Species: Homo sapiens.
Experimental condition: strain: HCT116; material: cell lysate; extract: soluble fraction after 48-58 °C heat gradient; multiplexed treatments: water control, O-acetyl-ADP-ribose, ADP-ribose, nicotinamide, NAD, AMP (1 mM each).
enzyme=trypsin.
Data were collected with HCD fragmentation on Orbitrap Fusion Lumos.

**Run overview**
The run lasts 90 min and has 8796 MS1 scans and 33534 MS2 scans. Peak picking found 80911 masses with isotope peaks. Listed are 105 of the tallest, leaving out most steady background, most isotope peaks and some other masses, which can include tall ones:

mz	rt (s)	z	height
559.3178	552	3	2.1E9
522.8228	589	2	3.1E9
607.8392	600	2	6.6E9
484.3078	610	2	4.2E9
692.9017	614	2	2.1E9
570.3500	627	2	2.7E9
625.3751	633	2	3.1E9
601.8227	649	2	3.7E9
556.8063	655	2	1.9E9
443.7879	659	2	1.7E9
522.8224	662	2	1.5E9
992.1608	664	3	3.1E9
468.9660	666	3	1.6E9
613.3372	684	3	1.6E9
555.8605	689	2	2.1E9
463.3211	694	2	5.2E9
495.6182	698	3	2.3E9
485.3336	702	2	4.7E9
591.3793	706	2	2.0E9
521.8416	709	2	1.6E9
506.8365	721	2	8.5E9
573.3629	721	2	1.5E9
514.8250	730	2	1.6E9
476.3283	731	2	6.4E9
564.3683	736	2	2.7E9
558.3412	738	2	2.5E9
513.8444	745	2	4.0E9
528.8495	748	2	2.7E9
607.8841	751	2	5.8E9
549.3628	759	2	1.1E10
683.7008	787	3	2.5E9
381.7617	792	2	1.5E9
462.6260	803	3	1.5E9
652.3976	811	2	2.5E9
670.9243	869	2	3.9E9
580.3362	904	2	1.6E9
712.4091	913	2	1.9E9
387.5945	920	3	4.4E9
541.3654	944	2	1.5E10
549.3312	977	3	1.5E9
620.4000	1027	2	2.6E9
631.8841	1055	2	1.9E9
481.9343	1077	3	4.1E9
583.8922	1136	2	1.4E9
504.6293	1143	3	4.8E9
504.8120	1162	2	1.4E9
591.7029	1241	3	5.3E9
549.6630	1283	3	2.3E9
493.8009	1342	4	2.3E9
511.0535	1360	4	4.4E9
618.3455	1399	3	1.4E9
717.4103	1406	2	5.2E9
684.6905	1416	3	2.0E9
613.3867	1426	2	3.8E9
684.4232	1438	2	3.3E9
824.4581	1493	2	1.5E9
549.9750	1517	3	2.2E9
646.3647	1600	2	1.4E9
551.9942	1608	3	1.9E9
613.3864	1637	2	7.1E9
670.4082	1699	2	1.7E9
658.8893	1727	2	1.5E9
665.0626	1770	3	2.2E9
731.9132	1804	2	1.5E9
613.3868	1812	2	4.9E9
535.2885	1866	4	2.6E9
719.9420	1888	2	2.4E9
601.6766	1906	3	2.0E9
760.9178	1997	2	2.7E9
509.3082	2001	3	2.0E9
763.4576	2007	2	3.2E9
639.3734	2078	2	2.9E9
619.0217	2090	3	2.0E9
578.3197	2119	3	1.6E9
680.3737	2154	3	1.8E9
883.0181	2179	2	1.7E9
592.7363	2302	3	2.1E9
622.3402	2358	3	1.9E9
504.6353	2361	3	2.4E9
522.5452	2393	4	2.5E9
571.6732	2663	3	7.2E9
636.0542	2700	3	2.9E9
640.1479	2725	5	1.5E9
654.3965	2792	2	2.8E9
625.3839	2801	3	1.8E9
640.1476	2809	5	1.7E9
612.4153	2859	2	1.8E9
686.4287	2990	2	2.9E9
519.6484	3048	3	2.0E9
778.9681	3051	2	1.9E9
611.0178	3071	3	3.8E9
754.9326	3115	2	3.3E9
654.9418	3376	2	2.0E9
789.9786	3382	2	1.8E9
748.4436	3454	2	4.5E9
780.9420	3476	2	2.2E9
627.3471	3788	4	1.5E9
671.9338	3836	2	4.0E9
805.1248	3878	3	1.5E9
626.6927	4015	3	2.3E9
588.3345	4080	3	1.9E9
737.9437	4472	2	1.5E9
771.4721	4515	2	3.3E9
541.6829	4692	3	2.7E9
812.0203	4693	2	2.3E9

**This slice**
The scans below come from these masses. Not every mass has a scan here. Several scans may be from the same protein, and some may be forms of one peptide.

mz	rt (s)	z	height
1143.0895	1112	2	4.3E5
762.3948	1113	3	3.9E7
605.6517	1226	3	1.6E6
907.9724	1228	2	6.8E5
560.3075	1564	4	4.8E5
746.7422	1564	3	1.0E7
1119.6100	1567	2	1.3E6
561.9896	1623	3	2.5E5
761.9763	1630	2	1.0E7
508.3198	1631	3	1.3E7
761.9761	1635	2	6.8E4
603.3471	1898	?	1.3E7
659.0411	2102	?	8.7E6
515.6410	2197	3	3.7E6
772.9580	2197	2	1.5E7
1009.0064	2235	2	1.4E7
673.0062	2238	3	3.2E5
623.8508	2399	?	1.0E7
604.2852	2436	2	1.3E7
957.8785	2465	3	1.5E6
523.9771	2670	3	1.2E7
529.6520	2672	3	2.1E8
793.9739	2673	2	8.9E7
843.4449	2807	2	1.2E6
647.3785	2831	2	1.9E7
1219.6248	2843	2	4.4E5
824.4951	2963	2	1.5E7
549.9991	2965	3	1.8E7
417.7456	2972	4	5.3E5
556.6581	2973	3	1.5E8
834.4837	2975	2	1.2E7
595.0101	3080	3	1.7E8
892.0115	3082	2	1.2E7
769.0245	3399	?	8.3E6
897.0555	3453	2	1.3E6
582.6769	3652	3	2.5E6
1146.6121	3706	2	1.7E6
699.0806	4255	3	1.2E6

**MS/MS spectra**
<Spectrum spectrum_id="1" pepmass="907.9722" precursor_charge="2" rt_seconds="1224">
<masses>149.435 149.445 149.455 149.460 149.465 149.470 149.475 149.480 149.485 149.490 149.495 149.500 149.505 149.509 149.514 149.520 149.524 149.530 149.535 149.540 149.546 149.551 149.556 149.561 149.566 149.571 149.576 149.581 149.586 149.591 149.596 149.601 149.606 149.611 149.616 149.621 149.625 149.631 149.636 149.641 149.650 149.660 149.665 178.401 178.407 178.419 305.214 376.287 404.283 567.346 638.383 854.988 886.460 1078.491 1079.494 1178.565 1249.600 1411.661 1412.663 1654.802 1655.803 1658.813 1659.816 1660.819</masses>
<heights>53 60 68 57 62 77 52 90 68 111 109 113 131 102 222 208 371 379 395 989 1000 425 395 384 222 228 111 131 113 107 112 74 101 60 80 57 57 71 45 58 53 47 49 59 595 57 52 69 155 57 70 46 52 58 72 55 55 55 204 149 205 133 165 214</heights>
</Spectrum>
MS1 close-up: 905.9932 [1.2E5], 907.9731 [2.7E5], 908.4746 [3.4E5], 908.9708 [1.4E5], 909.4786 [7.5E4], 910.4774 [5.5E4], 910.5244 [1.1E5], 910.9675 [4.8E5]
Sequence: (+304.21)-VYAVATSTNTPC(+57.02)AR
Assignment confidence: 90%
From: Cleavage and polyadenylation specificity factor subunit 1 (CPSF1, Q10570)
Peak identities: 404.283: b(1), 1079.494: y(10) isotope, 638.383: b(3), 376.287: a(1), 1078.491: y(10), 567.346: b(2), 1411.661: y(13), 305.214: whole tag

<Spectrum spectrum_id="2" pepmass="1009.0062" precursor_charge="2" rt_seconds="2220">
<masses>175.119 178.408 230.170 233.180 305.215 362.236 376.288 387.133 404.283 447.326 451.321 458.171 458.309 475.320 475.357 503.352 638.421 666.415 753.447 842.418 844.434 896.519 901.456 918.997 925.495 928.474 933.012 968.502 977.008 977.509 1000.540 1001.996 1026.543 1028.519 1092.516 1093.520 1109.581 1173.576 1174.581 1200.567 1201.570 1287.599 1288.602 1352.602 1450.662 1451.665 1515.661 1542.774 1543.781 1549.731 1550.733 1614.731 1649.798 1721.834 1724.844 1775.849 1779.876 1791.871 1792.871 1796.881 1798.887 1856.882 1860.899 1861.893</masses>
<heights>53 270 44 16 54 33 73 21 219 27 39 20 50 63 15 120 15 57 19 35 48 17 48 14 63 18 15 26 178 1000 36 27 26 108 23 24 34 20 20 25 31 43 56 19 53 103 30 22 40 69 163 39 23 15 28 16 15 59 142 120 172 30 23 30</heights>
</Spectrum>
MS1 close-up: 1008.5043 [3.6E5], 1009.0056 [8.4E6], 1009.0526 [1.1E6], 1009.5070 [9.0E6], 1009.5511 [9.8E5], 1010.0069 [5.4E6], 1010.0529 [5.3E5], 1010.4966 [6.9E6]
Sequence: (+304.21)-VVYSGDTM(+15.99)PC(+57.02)EALVR
Assignment confidence: 99%
From: Zinc phosphodiesterase ELAC protein 2 (ELAC2, Q9BQ52)
Peak identities: 404.283: b(1), 977.008: parent-CH4SO 2+, 503.352: b(2), 1028.519: y(9)-CH4SO, 376.288: a(1), 1549.731: y(14)-CH4SO, 925.495: b(6), 666.415: b(3), 1288.602: y(12)-CH4SO isotope, 305.215: whole tag, 1450.662: y(13)-CH4SO, 175.119: y(1), 458.309: y(4), 844.434: y(7), 1287.599: y(12)-CH4SO, 1109.581: b(8)-CH4SO, 1201.570: y(11)-CH4SO isotope, 1026.543: b(7), 1200.567: y(11)-CH4SO, 1093.520: y(9) isotope, 1092.516: y(9), 1174.581: b(8) isotope, 1173.576: b(8), 753.447: b(4), 638.421: a(3), 475.357: a(2)

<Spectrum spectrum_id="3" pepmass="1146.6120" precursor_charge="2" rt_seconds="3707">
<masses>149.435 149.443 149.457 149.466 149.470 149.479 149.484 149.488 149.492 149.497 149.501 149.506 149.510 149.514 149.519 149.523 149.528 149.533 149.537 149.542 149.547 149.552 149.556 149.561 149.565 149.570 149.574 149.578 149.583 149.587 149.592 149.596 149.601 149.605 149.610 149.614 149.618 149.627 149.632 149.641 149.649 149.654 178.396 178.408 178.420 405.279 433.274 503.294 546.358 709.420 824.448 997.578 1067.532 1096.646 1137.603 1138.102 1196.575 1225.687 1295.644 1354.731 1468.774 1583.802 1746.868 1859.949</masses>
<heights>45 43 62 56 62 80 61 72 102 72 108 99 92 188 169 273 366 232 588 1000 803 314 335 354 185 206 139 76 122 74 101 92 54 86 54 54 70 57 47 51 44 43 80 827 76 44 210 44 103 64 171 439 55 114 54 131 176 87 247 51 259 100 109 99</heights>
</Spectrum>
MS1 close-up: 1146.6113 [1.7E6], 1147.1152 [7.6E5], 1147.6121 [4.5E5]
Sequence: (+304.21)-QLYDNEEVPGGGIITGIGR
Assignment confidence: 99%
From: Methylcrotonoyl-CoA carboxylase beta chain, mitochondrial (MCCC2, Q9HCC0)
Peak identities: 997.578: y(11), 1468.774: y(15), 1295.644: b(8), 433.274: b(1), 1196.575: b(7), 824.448: b(4), 1138.102: parent-NH3 2+, 1096.646: y(12), 1746.868: y(17), 546.358: b(2), 1583.802: y(16), 1859.949: y(18), 1225.687: y(13), 709.420: b(3), 1067.532: b(6), 1137.603: parent-H2O 2+, 1354.731: y(14), 405.279: a(1), 503.294: y(5)

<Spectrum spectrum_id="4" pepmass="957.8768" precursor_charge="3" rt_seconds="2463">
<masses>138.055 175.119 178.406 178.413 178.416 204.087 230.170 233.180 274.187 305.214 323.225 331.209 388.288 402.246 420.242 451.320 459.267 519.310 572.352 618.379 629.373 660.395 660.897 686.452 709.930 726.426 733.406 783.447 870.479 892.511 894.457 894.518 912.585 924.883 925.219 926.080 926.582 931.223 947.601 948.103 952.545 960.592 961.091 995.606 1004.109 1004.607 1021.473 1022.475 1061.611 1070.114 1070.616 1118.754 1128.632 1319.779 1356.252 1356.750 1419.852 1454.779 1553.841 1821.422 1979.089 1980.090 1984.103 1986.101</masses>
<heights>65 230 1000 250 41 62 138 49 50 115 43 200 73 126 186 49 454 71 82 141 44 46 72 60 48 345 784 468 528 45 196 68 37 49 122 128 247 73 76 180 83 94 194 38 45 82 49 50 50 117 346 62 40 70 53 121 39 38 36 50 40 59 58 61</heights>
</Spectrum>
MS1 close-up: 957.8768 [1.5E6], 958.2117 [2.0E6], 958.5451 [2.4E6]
Sequence: (+304.21)-DVVDPGK(+304.21)VK(+304.21)C(+47.98)SGPGLGAGVR
Assignment confidence: 90%
From: Filamin-C (FLNC, Q14315)
Peak identities: 733.406: b(4), 870.479: y(10), 783.447: y(9), 459.267: y(5), 726.426: y(8), 926.582: b(9) 2+ isotope, 175.119: y(1), 331.209: y(3), 420.242: b(1), 618.379: b(3), 926.080: b(9) 2+, 402.246: y(4), 1070.114: y(16) 2+, 305.214: whole tag, 572.352: y(6), 660.897: b(7) 2+ isotope, 519.310: b(2), 1319.779: b(7), 1118.754: int. PGK(+304.21)VK(+304.21), 686.452: int. PGK(+304.21)V, 274.187: y(2), 1022.475: y(11) isotope, 1021.473: y(11), 709.930: b(8) 2+, 660.395: b(7) 2+, 629.373: y(7)

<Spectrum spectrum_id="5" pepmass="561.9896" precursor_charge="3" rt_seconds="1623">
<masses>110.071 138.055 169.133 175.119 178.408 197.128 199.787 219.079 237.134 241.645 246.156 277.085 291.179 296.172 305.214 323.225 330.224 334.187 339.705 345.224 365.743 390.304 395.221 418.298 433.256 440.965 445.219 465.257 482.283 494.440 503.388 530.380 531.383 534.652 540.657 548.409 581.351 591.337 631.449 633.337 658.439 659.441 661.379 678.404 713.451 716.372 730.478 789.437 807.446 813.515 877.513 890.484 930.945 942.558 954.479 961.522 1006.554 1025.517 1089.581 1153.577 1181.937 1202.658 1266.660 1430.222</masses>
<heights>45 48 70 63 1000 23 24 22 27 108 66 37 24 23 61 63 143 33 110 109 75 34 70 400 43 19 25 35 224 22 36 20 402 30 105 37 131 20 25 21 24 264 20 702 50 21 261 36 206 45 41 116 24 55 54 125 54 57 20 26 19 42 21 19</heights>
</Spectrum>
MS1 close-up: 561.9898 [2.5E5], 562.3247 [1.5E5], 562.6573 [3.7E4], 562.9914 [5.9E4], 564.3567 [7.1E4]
Sequence: (+304.21)-LLQAM(+15.99)EPVHVAR
Assignment confidence: 99%
From: 26S proteasome non-ATPase regulatory subunit 5 (PSMD5, Q16401)
Peak identities: 678.404: y(6), 531.383: b(2), 418.298: b(1), 659.441: b(3), 730.478: b(4), 482.283: y(4), 807.446: y(7), 581.351: y(5), 961.522: y(9)-CH4SO, 890.484: y(8)-CH4SO, 339.705: y(6) 2+, 345.224: y(3), 241.645: y(4) 2+, 540.657: parent-CH4SO 3+, 395.221: y(7)-H2O 2+, 169.133: int. PV-CO, 246.156: y(2), 175.119: y(1), 305.214: whole tag, 1025.517: y(9), 942.558: b(6)-CH4SO, 954.479: y(8), 1006.554: b(6), 713.451: b(4)-NH3, 813.515: b(5)-CH4SO, 110.071: imm(H), 433.256: int. PVHV, 1202.658: y(11)-CH4SO, 877.513: b(5), 277.085: int. M(+15.99)E, 503.388: a(2), 789.437: y(7)-H2O, 465.257: y(4)-NH3, 390.304: a(1), 334.187: int. PVH, 237.134: int. VH, 1153.577: y(10), 631.449: a(3), 291.179: y(5) 2+, 197.128: int. PV, 219.079: int. AM(+15.99), 1266.660: y(11), 661.379: y(6)-NH3, 1089.581: y(10)-CH4SO

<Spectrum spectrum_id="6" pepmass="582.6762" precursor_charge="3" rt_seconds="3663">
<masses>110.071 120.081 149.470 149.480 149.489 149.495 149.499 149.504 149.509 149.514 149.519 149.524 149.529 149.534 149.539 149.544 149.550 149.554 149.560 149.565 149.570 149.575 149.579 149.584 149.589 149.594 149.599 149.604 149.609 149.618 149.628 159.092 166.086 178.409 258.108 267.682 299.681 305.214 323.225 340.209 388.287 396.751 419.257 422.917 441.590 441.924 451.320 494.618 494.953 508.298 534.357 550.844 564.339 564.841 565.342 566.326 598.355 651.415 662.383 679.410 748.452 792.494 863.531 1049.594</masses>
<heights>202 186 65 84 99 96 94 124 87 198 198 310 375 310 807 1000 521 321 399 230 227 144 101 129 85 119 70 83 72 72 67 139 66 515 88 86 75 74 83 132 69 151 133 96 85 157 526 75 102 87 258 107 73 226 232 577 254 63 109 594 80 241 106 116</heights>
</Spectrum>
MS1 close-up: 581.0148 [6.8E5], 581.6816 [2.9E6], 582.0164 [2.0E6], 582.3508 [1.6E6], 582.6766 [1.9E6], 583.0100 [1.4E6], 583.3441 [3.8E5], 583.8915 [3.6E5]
Sequence: (+304.21)-NFILAADVM(+15.99)K(+304.21)
Assignment confidence: 99%
From: Cleavage and polyadenylation specificity factor subunit 1 (CPSF1, Q10570)
Peak identities: 679.410: b(3), 566.326: b(2), 451.320: y(1), 534.357: y(2)-CH4SO, 598.355: y(2), 792.494: b(4), 120.081: imm(F), 419.257: b(1), 1049.594: b(7), 662.383: b(3)-NH3, 863.531: b(5), 258.108: int. AAD, 267.682: y(2)-CH4SO 2+, 748.452: y(4)-CH4SO, 299.681: y(2) 2+, 305.214: whole tag, 651.415: a(3)

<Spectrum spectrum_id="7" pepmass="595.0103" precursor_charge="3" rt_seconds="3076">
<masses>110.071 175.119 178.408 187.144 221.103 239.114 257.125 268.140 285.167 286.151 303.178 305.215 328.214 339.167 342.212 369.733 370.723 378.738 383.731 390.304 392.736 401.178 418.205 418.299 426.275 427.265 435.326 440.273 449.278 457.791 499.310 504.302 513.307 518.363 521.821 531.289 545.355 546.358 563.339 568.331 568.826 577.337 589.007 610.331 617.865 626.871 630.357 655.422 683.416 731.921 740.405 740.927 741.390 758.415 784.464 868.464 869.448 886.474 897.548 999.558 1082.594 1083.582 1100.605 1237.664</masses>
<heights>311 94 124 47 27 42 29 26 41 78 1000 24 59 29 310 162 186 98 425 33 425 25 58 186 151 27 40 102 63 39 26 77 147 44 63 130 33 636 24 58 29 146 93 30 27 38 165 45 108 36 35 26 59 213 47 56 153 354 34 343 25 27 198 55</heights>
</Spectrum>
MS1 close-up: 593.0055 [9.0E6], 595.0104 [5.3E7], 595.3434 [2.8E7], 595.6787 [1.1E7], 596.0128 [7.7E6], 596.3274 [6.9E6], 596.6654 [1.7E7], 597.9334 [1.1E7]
Sequence: (+304.21)-LQHTLQQVLDQR
Assignment confidence: 99%
From: DNA fragmentation factor subunit alpha (DFFA, O00273)
Peak identities: 303.178: y(2), 546.358: b(2), 392.736: b(4) 2+, 383.731: b(4)-H2O 2+, 886.474: y(7), 999.558: y(8), 110.071: imm(H), 342.212: b(3) 2+, 758.415: y(6), 1100.605: y(9), 418.299: b(1), 630.357: y(5), 869.448: y(7)-NH3, 513.307: b(6) 2+, 577.337: b(7) 2+, 531.289: y(4), 683.416: b(3), 440.273: b(5)-H2O 2+, 175.119: y(1), 589.007: parent-H2O 3+, 286.151: y(2)-NH3, 504.302: b(6)-H2O 2+, 449.278: b(5) 2+, 741.390: y(6)-NH3, 568.331: b(7)-H2O 2+, 418.205: y(3), 868.464: y(7)-H2O, 1237.664: y(10), 784.464: b(4), 655.422: a(3), 518.363: a(2), 239.114: int. HT, 285.167: y(2)-H2O, 626.871: b(8) 2+, 731.921: b(10)-H2O 2+, 740.405: y(6)-H2O, 897.548: b(5), 390.304: a(1), 610.331: y(10)-H2O 2+, 257.125: int. QQ, 568.826: b(7)-NH3 2+, 617.865: b(8)-H2O 2+, 221.103: int. HT-H2O, 1083.582: y(9)-NH3, 740.927: b(10) 2+, 401.178: y(3)-NH3, 1082.594: y(9)-H2O, 305.215: whole tag

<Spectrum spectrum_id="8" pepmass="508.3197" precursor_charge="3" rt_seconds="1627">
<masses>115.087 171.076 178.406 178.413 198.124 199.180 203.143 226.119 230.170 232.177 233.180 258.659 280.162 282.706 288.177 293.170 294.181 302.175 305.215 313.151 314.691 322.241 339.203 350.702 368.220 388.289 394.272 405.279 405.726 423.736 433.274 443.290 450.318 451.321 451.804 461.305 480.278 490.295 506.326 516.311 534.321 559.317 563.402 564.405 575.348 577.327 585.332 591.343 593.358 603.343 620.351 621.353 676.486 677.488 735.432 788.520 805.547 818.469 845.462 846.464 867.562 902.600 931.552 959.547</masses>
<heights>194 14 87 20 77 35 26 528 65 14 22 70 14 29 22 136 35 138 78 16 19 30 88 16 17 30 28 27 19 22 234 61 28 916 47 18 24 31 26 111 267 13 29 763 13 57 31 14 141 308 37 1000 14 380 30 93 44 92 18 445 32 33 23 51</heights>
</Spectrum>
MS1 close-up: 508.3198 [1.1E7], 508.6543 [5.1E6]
Sequence: (+304.21)-QTSPQLLK(+304.21)
Assignment confidence: 99%
From: Probable E3 ubiquitin-protein ligase HERC4 (HERC4, Q5GLZ8)
Peak identities: 621.353: b(3), 451.321: y(1), 564.405: y(2), 226.119: int. PQ, 846.464: b(5), 677.488: y(3), 603.343: b(3)-H2O, 534.321: b(2), 433.274: b(1), 593.358: a(3), 516.311: b(2)-H2O, 788.520: y(4)-NH3, 818.469: a(5), 339.203: int. PQL, 305.215: whole tag, 198.124: int. PQ-CO, 443.290: y(5)-NH3 2+, 959.547: b(6), 451.804: y(5) 2+, 805.547: y(4), 902.600: y(5), 282.706: y(2) 2+, 405.279: a(1), 506.326: a(2), 931.552: a(6), 313.151: int. SPQ

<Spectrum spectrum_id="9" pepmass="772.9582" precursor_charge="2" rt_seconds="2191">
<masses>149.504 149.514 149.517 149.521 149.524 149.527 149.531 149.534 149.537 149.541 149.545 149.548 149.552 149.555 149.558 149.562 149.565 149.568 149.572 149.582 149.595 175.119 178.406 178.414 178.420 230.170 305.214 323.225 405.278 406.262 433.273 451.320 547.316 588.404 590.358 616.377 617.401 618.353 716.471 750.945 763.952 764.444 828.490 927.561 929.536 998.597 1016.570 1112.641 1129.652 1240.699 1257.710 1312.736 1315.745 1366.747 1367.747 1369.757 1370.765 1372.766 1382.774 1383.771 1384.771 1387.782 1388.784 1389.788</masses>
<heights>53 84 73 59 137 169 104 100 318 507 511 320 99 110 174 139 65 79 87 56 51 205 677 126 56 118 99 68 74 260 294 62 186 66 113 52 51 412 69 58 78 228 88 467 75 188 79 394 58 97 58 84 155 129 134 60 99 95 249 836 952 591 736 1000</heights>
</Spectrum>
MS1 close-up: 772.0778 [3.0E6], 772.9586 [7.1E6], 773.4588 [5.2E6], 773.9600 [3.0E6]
Sequence: (+304.21)-QNAPLTSIQIR
Assignment confidence: 99%
From: Protein NEDD1 (NEDD1, Q8NHV4)
Peak identities: 927.561: y(8), 618.353: b(3), 1112.641: y(10), 433.273: b(1), 764.444: parent-NH3 2+, 175.119: y(1), 998.597: y(9), 547.316: b(2), 590.358: a(3), 305.214: whole tag, 828.490: b(5), 1016.570: b(7), 763.952: parent-H2O 2+, 929.536: b(6), 405.278: a(1), 1129.652: b(8), 1257.710: b(9), 616.377: y(5)

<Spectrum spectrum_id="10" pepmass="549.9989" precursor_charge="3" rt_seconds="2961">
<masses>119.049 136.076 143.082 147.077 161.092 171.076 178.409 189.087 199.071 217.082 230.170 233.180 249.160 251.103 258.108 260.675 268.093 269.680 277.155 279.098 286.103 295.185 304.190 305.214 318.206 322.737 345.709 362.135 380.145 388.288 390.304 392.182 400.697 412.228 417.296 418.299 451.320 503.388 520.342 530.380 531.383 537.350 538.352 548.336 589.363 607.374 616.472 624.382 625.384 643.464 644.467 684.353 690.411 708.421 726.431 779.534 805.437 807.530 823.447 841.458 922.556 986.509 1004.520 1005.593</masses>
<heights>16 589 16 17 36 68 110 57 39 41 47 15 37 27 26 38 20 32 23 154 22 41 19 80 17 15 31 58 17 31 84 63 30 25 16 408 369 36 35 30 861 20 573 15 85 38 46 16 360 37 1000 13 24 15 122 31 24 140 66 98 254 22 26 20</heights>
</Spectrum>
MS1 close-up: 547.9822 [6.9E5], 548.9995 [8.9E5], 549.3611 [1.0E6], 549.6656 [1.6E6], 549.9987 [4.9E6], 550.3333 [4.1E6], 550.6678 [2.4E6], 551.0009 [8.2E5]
Sequence: (+304.21)-IILYDTSSK(+304.21)
Assignment confidence: 99%
From: Protein NEDD1 (NEDD1, Q8NHV4)
Peak identities: 644.467: b(3), 531.383: b(2), 136.076: imm(Y), 538.352: y(2), 418.299: b(1), 451.320: y(1), 625.384: y(3), 922.556: b(5), 279.098: int. YD, 807.530: b(4), 726.431: y(4), 841.458: y(5), 390.304: a(1), 305.214: whole tag, 171.076: int. TS-H2O, 823.447: y(5)-H2O, 392.182: int. LYD, 362.135: int. YDT-H2O, 189.087: int. TS, 616.472: a(3), 217.082: int. DT, 199.071: int. DT-H2O, 260.675: y(2)-H2O 2+, 607.374: y(3)-H2O, 249.160: int. LY-CO, 503.388: a(2), 161.092: int. TS-CO, 520.342: y(2)-H2O, 269.680: y(2) 2+, 779.534: a(4), 251.103: int. YD-CO, 1004.520: y(6), 412.228: y(5)-H2O 2+, 277.155: int. LY, 986.509: y(6)-H2O, 1005.593: b(6)-H2O, 304.190: y(3)-H2O 2+, 380.145: int. YDT, 708.421: y(4)-H2O

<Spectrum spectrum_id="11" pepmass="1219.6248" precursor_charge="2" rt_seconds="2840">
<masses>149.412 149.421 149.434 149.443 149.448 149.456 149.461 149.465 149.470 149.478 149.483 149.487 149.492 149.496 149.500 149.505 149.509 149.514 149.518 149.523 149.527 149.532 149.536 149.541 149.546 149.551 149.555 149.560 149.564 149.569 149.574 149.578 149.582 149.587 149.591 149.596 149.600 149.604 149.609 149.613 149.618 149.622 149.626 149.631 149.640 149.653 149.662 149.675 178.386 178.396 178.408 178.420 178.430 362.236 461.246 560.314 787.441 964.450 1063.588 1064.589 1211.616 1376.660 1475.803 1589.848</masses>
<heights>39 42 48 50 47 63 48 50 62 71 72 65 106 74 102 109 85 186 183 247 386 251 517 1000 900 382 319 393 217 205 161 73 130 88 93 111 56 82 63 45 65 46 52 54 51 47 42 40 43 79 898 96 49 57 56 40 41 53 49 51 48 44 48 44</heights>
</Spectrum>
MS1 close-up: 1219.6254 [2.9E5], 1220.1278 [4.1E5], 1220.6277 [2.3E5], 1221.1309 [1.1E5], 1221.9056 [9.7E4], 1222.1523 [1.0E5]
Sequence: (+304.21)-GPSGC(+57.02)SGGPNTVYLQVVAAGSR
Assignment confidence: 90%
From: Zinc phosphodiesterase ELAC protein 2 (ELAC2, Q9BQ52)
Peak identities: 362.236: b(1), 461.246: y(5), 964.450: b(8), 1064.589: y(10) isotope, 1063.588: y(10), 787.441: y(8), 560.314: y(6)

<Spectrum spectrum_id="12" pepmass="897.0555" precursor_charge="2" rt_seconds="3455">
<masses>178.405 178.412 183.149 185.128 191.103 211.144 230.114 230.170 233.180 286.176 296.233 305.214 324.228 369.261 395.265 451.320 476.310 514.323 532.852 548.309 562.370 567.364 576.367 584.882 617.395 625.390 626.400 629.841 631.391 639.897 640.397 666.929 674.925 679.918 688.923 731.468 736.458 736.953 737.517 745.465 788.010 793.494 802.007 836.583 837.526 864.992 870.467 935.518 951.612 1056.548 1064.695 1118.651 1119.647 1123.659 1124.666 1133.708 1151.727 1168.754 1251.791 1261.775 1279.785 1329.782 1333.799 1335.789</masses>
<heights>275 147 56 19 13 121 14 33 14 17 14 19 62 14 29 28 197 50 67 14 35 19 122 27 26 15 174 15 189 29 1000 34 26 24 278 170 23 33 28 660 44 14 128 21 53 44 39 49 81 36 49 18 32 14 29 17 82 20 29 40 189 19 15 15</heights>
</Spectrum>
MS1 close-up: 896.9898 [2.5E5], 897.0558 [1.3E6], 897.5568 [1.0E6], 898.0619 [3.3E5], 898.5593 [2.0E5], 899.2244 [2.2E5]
Sequence: (+304.21)-K(+304.21)VDLSQPLIAT
Assignment confidence: 99%
From: Thiosulfate sulfurtransferase (TST, Q16762)
Peak identities: 640.397: b(6) 2+, 745.465: b(8) 2+, 688.923: b(7) 2+, 1279.785: b(6), 631.391: b(6)-H2O 2+, 802.007: b(9) 2+, 576.367: b(5) 2+, 211.144: int. PL, 1151.727: b(5), 951.612: b(3), 324.228: int. PLI, 183.149: int. PL-CO, 837.526: b(10) 2+, 514.323: y(5), 1064.695: b(4), 1261.775: b(6)-H2O, 736.953: b(8)-NH3 2+, 1251.791: a(6), 395.265: int. PLIA, 737.517: b(1), 679.918: b(7)-H2O 2+, 736.458: b(8)-H2O 2+, 836.583: b(2), 305.214: whole tag, 185.128: int. IA, 567.364: b(5)-H2O 2+, 1133.708: b(5)-H2O, 286.176: y(3)-H2O, 793.494: b(9)-NH3 2+, 191.103: y(2)

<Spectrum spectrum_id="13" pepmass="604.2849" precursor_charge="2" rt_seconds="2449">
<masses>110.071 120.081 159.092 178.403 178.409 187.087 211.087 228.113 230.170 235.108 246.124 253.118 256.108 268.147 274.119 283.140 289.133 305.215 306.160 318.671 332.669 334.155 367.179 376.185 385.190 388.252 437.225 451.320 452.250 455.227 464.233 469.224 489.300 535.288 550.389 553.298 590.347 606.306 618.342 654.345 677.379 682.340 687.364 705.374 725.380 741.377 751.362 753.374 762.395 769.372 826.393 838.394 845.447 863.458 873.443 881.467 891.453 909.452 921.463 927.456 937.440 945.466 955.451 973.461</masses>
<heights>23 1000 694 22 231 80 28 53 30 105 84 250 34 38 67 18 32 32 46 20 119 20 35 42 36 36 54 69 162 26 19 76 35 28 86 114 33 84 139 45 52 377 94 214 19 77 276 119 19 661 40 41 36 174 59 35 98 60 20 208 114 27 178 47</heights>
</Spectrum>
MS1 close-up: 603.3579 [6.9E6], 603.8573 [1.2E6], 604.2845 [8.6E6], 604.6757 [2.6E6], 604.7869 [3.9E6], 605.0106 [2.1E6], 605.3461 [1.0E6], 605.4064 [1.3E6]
Sequence: (+304.21)-M(+15.99)TESWFS
Assignment confidence: 98%
From: 26S proteasome non-ATPase regulatory subunit 5 (PSMD5, Q16401)
Peak identities: 120.081: imm(F), 159.092: imm(W), 769.372: b(4), 682.340: b(3), 751.362: b(4)-H2O, 253.118: y(2), 705.374: b(4)-CH4SO, 927.456: a(5), 955.451: b(5), 452.250: b(1), 618.342: b(3)-CH4SO, 553.298: b(2), 937.440: b(5)-H2O, 235.108: y(2)-H2O, 891.453: b(5)-CH4SO, 246.124: int. SW-CO, 741.377: a(4), 274.119: int. SW, 306.160: int. WF-CO, 654.345: a(3), 489.300: b(2)-CH4SO, 256.108: int. SW-H2O, 305.215: whole tag, 535.288: b(2)-H2O, 334.155: int. WF

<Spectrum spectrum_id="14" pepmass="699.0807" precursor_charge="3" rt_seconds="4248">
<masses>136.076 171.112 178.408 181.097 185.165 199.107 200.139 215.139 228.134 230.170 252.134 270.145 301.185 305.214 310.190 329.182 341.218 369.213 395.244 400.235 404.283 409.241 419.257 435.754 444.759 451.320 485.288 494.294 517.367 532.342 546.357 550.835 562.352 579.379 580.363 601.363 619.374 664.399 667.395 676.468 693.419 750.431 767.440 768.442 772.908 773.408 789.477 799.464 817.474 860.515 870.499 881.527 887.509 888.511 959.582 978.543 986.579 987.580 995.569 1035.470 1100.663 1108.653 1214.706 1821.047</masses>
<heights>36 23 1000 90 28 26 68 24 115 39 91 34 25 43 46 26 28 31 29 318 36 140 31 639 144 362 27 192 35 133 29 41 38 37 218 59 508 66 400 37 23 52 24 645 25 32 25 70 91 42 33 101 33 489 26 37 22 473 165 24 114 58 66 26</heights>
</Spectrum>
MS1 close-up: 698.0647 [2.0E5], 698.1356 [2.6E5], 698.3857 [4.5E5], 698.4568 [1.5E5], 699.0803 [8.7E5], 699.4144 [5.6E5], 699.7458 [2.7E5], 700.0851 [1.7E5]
Sequence: (+304.21)-NLSPTAVINITSEK(+304.21)
Assignment confidence: 99%
From: Amyloid beta precursor protein binding family B member 2 (APBB2, Q92870)
Peak identities: 768.442: y(4), 619.374: b(3), 888.511: b(6), 987.580: b(7), 667.395: y(3), 451.320: y(1), 580.363: y(2), 995.569: y(6), 532.342: b(2), 228.134: int. IN, 1100.663: b(8), 881.527: y(5), 252.134: int. PTA-H2O, 817.474: b(5), 181.097: int. PT-H2O, 799.464: b(5)-H2O, 200.139: int. IN-CO, 1214.706: b(9), 601.363: b(3)-H2O, 1108.653: y(7), 750.431: y(4)-H2O, 305.214: whole tag, 860.515: a(6), 562.352: y(2)-H2O, 978.543: y(6)-NH3, 270.145: int. PTA, 870.499: b(6)-H2O, 369.213: int. PTAV, 419.257: b(1), 341.218: int. INI, 199.107: int. PT, 959.582: a(7), 329.182: int. NIT, 789.477: a(5), 215.139: int. IT, 171.112: int. AV

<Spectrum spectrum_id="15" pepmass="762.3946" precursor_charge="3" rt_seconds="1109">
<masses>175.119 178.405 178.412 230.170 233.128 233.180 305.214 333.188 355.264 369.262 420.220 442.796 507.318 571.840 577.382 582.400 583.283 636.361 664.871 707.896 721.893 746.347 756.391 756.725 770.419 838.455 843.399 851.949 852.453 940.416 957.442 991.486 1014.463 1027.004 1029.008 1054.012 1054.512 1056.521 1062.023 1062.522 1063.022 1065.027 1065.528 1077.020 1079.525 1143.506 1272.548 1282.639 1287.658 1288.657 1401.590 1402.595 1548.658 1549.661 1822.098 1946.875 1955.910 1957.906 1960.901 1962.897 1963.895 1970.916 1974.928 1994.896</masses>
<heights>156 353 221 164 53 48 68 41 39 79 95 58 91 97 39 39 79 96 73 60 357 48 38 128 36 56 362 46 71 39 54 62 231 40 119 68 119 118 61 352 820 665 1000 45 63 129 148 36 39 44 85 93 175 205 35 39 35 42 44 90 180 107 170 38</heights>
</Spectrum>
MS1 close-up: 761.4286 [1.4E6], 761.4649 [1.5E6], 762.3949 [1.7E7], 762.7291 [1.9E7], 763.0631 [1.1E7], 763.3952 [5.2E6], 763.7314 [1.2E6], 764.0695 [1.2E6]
Sequence: (+304.21)-K(+304.21)FEEEGNPYYSSAR
Assignment confidence: 99%
From: Methylcrotonoyl-CoA carboxylase beta chain, mitochondrial (MCCC2, Q9HCC0)
Peak identities: 843.399: y(7), 721.893: b(7) 2+, 1014.463: y(9), 1549.661: y(13) isotope, 1548.658: y(13), 175.119: y(1), 1272.548: y(11), 1143.506: y(10), 756.725: parent-NH3 3+, 571.840: b(4) 2+, 636.361: b(5) 2+, 420.220: y(4), 1402.595: y(12) isotope, 507.318: b(3) 2+, 1401.590: y(12), 369.262: b(1) 2+, 583.283: y(5), 664.871: b(6) 2+, 852.453: b(9) 2+ isotope, 305.214: whole tag, 442.796: b(2) 2+, 957.442: y(8), 746.347: y(6), 851.949: b(9) 2+, 333.188: y(3), 940.416: y(8)-NH3, 756.391: parent-H2O 3+, 770.419: b(8) 2+

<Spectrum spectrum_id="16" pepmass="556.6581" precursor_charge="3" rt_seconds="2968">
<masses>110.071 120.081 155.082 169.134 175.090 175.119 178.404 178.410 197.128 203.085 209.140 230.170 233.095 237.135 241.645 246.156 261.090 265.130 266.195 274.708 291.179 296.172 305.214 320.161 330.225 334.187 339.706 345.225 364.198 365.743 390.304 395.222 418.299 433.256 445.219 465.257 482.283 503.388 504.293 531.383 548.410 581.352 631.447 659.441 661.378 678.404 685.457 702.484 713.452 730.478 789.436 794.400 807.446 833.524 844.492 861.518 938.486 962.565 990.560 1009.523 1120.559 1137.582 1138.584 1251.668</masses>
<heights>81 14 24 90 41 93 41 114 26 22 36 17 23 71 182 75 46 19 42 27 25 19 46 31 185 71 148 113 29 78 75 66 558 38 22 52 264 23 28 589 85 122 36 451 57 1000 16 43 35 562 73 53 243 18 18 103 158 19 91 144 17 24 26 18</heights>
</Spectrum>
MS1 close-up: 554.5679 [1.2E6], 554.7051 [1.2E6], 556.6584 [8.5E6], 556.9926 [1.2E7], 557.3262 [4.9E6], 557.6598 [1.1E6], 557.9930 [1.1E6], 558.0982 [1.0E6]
Against scan 5, the neutral mass is about 15.99 Da lighter. Shared peaks include that scan's y(3), y(4), y(4) 2+, y(5), y(5) 2+, y(6), y(6) 2+ and y(7). Moved by the same mass: that scan's b(5) to 861.518, b(6) to 990.560, y(8) to 938.486, y(9) to 1009.523, y(10) to 1137.582.
Sequence: (+304.21)-LLQAMEPVHVAR
Assignment confidence: 99%
From: 26S proteasome non-ATPase regulatory subunit 5 (PSMD5, Q16401)
Peak identities: 678.404: y(6), 531.383: b(2), 730.478: b(4), 418.299: b(1), 659.441: b(3), 482.283: y(4), 807.446: y(7), 241.645: y(4) 2+, 938.486: y(8), 339.706: y(6) 2+, 1009.523: y(9), 581.352: y(5), 345.225: y(3), 861.518: b(5), 175.119: y(1), 990.560: b(6), 169.134: int. PV-CO, 110.071: imm(H), 390.304: a(1), 246.156: y(2), 789.436: y(7)-H2O, 334.187: int. PVH, 237.135: int. VH, 395.222: y(7)-H2O 2+, 661.378: y(6)-NH3, 465.257: y(4)-NH3, 261.090: int. ME, 305.214: whole tag, 702.484: a(4), 175.090: int. AM-CO, 433.256: int. PVHV, 209.140: int. VH-CO, 631.447: a(3), 713.452: b(4)-NH3, 504.293: int. PVHVA, 1138.584: y(10) isotope, 197.128: int. PV, 291.179: y(5) 2+, 1137.582: y(10), 503.388: a(2), 233.095: int. ME-CO, 203.085: int. AM, 962.565: a(6), 844.492: b(5)-NH3, 833.524: a(5), 1120.559: y(10)-NH3

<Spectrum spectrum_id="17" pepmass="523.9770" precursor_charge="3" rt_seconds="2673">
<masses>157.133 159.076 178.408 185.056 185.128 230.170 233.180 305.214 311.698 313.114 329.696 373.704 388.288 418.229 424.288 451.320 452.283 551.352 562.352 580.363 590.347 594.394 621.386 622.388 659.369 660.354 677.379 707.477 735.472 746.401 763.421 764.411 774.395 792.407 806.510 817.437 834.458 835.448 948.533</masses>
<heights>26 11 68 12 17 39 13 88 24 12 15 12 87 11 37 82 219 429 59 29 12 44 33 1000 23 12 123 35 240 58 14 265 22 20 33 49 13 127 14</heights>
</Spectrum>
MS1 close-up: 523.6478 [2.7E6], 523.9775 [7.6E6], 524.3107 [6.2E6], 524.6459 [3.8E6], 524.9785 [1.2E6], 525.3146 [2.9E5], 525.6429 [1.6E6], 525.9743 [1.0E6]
Sequence: (+304.21)-FVALASN(-17.03)EK(+304.21)
Assignment confidence: 75%
From: DNA fragmentation factor subunit alpha (DFFA, O00273), if the peptide is right
Peak identities: 622.388: b(3), 551.352: b(2), 764.411: y(4), 735.472: b(4), 452.283: b(1), 835.448: y(5), 677.379: y(3), 305.214: whole tag, 451.320: y(1), 562.352: y(2)-H2O, 746.401: y(4)-H2O, 817.437: y(5)-H2O, 594.394: a(3), 424.288: a(1), 707.477: a(4), 806.510: b(5), 580.363: y(2), 157.133: int. AL-CO, 659.369: y(3)-H2O, 185.128: int. AL, 948.533: y(6), 660.354: y(3)-NH3, 185.056: int. SN(-17.03), 373.704: y(4)-H2O 2+, 159.076: int. AS, 418.229: y(5) 2+

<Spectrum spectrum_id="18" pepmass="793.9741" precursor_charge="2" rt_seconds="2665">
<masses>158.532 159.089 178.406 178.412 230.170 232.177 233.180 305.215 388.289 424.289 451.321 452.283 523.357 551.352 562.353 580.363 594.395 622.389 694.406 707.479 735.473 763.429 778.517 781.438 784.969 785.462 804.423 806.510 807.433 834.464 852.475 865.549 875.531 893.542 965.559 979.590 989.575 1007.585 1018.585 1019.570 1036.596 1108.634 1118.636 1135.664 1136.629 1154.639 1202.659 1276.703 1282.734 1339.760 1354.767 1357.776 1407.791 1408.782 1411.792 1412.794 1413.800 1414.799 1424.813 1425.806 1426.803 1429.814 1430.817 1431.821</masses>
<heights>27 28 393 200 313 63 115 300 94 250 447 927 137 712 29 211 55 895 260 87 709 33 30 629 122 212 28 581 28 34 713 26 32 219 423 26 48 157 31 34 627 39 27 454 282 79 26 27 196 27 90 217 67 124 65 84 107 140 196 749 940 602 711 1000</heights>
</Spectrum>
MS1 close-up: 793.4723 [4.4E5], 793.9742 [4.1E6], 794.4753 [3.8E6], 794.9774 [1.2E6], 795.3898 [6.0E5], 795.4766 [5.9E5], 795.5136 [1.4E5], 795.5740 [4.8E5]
Sequence: (+304.21)-FVALASNEK(+304.21)
Assignment confidence: 99%
From: DNA fragmentation factor subunit alpha (DFFA, O00273)
Peak identities: 452.283: b(1), 622.389: b(3), 852.475: y(5), 551.352: b(2), 735.473: b(4), 781.438: y(4), 1036.596: y(7), 806.510: b(5), 1135.664: y(8), 451.321: y(1), 965.559: y(6), 305.215: whole tag, 1136.629: b(8), 694.406: y(3), 424.289: a(1), 893.542: b(6), 785.462: parent-NH3 2+, 580.363: y(2), 1007.585: b(7), 523.357: a(2), 784.969: parent-H2O 2+, 707.479: a(4), 594.395: a(3), 989.575: b(7)-H2O, 1108.634: a(8), 1019.570: y(7)-NH3, 834.464: y(5)-H2O, 763.429: y(4)-H2O, 875.531: b(6)-H2O, 1018.585: y(7)-H2O, 778.517: a(5), 562.353: y(2)-H2O, 979.590: a(7), 865.549: a(6)

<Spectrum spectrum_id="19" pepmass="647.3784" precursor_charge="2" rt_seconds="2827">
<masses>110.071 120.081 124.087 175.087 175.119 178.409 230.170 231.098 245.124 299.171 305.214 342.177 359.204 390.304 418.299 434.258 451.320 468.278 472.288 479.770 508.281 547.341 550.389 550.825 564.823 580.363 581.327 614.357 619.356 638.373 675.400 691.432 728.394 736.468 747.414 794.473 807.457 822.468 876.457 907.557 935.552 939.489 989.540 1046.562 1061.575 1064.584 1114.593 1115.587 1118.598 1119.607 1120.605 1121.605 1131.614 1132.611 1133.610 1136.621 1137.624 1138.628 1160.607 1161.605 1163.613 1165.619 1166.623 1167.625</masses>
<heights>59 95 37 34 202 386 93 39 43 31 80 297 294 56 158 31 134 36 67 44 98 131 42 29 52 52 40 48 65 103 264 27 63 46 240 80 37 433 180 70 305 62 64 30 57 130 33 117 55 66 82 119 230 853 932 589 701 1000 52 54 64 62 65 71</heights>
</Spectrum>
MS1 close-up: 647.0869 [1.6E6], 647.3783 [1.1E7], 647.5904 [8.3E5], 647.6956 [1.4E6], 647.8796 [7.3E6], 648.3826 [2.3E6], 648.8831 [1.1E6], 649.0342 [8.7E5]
Sequence: (+304.21)-LEQFIPSR
Assignment confidence: 99%
From: Choline kinase alpha (CHKA, P35790)
Peak identities: 822.468: b(4), 935.552: b(5), 342.177: y(3)-NH3, 359.204: y(3), 675.400: b(3), 747.414: y(6), 175.119: y(1), 876.457: y(7), 418.299: b(1), 547.341: b(2), 638.373: parent-H2O 2+, 120.081: imm(F), 794.473: a(4), 305.214: whole tag, 907.557: a(5), 472.288: y(4), 619.356: y(5), 390.304: a(1), 245.124: y(2)-NH3

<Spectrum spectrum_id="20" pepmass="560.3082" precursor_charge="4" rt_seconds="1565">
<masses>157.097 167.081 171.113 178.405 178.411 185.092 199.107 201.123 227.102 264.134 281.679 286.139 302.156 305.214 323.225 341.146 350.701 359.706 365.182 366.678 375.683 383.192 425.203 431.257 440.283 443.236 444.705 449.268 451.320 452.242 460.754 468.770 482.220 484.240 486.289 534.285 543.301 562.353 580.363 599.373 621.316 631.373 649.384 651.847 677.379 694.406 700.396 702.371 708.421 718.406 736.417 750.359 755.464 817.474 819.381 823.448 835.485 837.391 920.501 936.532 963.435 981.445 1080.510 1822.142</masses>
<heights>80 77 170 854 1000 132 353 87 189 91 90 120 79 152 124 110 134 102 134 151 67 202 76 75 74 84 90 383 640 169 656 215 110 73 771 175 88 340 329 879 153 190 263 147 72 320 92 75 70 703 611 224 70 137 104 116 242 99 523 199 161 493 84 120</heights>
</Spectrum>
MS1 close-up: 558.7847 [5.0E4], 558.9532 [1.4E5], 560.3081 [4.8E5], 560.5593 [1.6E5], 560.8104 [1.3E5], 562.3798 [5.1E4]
Sequence: (+304.21)-GSLSSVTPSPTPENEK(+304.21)
Assignment confidence: 99%
From: Amyloid beta precursor protein binding family B member 2 (APBB2, Q92870)
Peak identities: 718.406: b(5)-H2O, 460.754: y(5) 2+, 451.320: y(1), 736.417: b(5), 920.501: y(5), 449.268: b(2), 199.107: int. TP, 562.353: b(3), 580.363: y(2), 694.406: y(3), 649.384: b(4), 835.485: b(6), 383.192: int. TPSP, 936.532: b(7), 631.373: b(4)-H2O, 227.102: int. PE, 171.113: int. TP-CO, 452.242: y(5)-NH3 2+, 305.214: whole tag, 651.847: y(9) 2+, 817.474: b(6)-H2O, 185.092: int. PS, 286.139: int. TPS, 823.448: y(4), 341.146: int. PEN, 281.679: y(2)-H2O 2+, 201.123: int. SL, 157.097: int. PS-CO, 167.081: int. PS-H2O, 425.203: int. PTPE, 702.371: y(10) 2+, 431.257: b(2)-H2O, 677.379: y(3)-NH3, 708.421: a(5)

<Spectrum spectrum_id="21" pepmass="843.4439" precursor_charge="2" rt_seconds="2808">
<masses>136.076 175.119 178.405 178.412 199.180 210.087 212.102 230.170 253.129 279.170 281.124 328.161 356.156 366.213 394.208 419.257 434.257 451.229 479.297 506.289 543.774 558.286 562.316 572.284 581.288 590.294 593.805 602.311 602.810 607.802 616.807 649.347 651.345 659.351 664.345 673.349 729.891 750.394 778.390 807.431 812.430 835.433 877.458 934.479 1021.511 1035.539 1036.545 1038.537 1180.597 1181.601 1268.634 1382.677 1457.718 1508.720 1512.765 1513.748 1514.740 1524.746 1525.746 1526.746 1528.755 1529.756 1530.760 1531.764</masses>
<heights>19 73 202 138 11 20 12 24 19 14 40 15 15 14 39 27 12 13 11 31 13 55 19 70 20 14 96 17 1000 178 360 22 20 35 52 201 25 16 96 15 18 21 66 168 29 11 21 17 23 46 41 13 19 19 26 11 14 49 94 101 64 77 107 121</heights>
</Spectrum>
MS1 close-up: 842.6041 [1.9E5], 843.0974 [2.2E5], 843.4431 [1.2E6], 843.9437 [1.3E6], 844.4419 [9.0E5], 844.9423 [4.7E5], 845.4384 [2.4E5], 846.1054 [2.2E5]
Sequence: (+304.21)-NSPGFVEYVVDR
Assignment confidence: 55%
From: 26S proteasome non-ATPase regulatory subunit 5 (PSMD5, Q16401), if the peptide is right
Peak identities: 175.119: y(1), 506.289: b(2), 419.257: b(1), 1180.597: y(10), 651.345: y(5), 136.076: imm(Y), 807.431: b(5), 1035.539: b(7)

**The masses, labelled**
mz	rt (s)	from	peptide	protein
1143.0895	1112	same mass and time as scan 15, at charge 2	(+304.21)-K(+304.21)FEEEGNPYYSSAR	MCCC2
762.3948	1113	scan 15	(+304.21)-K(+304.21)FEEEGNPYYSSAR	MCCC2
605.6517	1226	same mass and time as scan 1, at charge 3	(+304.21)-VYAVATSTNTPC(+57.02)AR	CPSF1
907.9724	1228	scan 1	(+304.21)-VYAVATSTNTPC(+57.02)AR	CPSF1
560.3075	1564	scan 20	(+304.21)-GSLSSVTPSPTPENEK(+304.21)	APBB2
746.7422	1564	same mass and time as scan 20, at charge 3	(+304.21)-GSLSSVTPSPTPENEK(+304.21)	APBB2
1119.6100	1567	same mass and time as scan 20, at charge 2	(+304.21)-GSLSSVTPSPTPENEK(+304.21)	APBB2
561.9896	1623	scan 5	(+304.21)-LLQAM(+15.99)EPVHVAR	PSMD5
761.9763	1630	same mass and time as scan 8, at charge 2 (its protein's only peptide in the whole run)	(+304.21)-QTSPQLLK(+304.21)	HERC4 (rests on one peptide)
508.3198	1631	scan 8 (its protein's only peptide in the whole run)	(+304.21)-QTSPQLLK(+304.21)	HERC4 (rests on one peptide)
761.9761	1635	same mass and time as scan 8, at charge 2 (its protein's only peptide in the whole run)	(+304.21)-QTSPQLLK(+304.21)	HERC4 (rests on one peptide)
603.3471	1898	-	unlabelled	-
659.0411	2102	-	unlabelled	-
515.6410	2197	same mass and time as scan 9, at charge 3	(+304.21)-QNAPLTSIQIR	NEDD1
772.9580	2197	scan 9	(+304.21)-QNAPLTSIQIR	NEDD1
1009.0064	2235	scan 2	(+304.21)-VVYSGDTM(+15.99)PC(+57.02)EALVR	ELAC2
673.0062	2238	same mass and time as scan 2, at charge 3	(+304.21)-VVYSGDTM(+15.99)PC(+57.02)EALVR	ELAC2
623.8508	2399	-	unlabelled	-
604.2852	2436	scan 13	(+304.21)-M(+15.99)TESWFS	PSMD5
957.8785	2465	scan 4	(+304.21)-DVVDPGK(+304.21)VK(+304.21)C(+47.98)SGPGLGAGVR	FLNC
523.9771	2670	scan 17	(+304.21)-FVALASN(-17.03)EK(+304.21) (uncertain)	DFFA, if the peptide is right
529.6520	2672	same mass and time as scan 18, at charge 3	(+304.21)-FVALASNEK(+304.21)	DFFA
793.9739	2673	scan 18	(+304.21)-FVALASNEK(+304.21)	DFFA
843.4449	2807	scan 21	(+304.21)-NSPGFVEYVVDR (uncertain)	PSMD5, if the peptide is right
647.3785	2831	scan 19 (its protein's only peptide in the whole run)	(+304.21)-LEQFIPSR	CHKA (rests on one peptide)
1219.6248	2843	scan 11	(+304.21)-GPSGC(+57.02)SGGPNTVYLQVVAAGSR	ELAC2
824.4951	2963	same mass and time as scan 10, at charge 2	(+304.21)-IILYDTSSK(+304.21)	NEDD1
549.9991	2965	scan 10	(+304.21)-IILYDTSSK(+304.21)	NEDD1
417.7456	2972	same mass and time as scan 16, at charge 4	(+304.21)-LLQAMEPVHVAR	PSMD5
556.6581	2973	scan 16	(+304.21)-LLQAMEPVHVAR	PSMD5
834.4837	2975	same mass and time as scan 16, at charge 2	(+304.21)-LLQAMEPVHVAR	PSMD5
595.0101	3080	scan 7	(+304.21)-LQHTLQQVLDQR	DFFA
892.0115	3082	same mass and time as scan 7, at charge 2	(+304.21)-LQHTLQQVLDQR	DFFA
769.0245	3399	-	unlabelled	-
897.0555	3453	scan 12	(+304.21)-K(+304.21)VDLSQPLIAT	TST
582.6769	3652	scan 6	(+304.21)-NFILAADVM(+15.99)K(+304.21)	CPSF1
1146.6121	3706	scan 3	(+304.21)-QLYDNEEVPGGGIITGIGR	MCCC2
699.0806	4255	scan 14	(+304.21)-NLSPTAVINITSEK(+304.21)	APBB2

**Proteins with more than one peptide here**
- Scans 1 and 6: 2 peptides of Cleavage and polyadenylation specificity factor subunit 1 (CPSF1, Q10570). These scans cover residues 1033-1046 and 1220-1229 of its 1443 residues.
- Scans 2 and 11: 2 peptides of Zinc phosphodiesterase ELAC protein 2 (ELAC2, Q9BQ52). These scans cover residues 47-68 and 661-675 of its 826 residues.
- Scans 3 and 15: 2 peptides of Methylcrotonoyl-CoA carboxylase beta chain, mitochondrial (MCCC2, Q9HCC0). These scans cover residues 107-125 and 512-525 of its 563 residues.
- Scans 5, 13 and 16: 2 peptides of 26S proteasome non-ATPase regulatory subunit 5 (PSMD5, Q16401). These scans cover residues 71-82 and 383-389 of its 504 residues. Scan 21 may belong here too.
- Scans 7 and 18: 2 peptides of DNA fragmentation factor subunit alpha (DFFA, O00273). These scans cover residues 85-93 and 171-182 of its 331 residues. Scan 17 may belong here too.
- Scans 9 and 10: 2 peptides of Protein NEDD1 (NEDD1, Q8NHV4). These scans cover residues 231-239 and 580-590 of its 660 residues.
- Scans 14 and 20: 2 peptides of Amyloid beta precursor protein binding family B member 2 (APBB2, Q92870). These scans cover residues 121-134 and 333-348 of its 758 residues.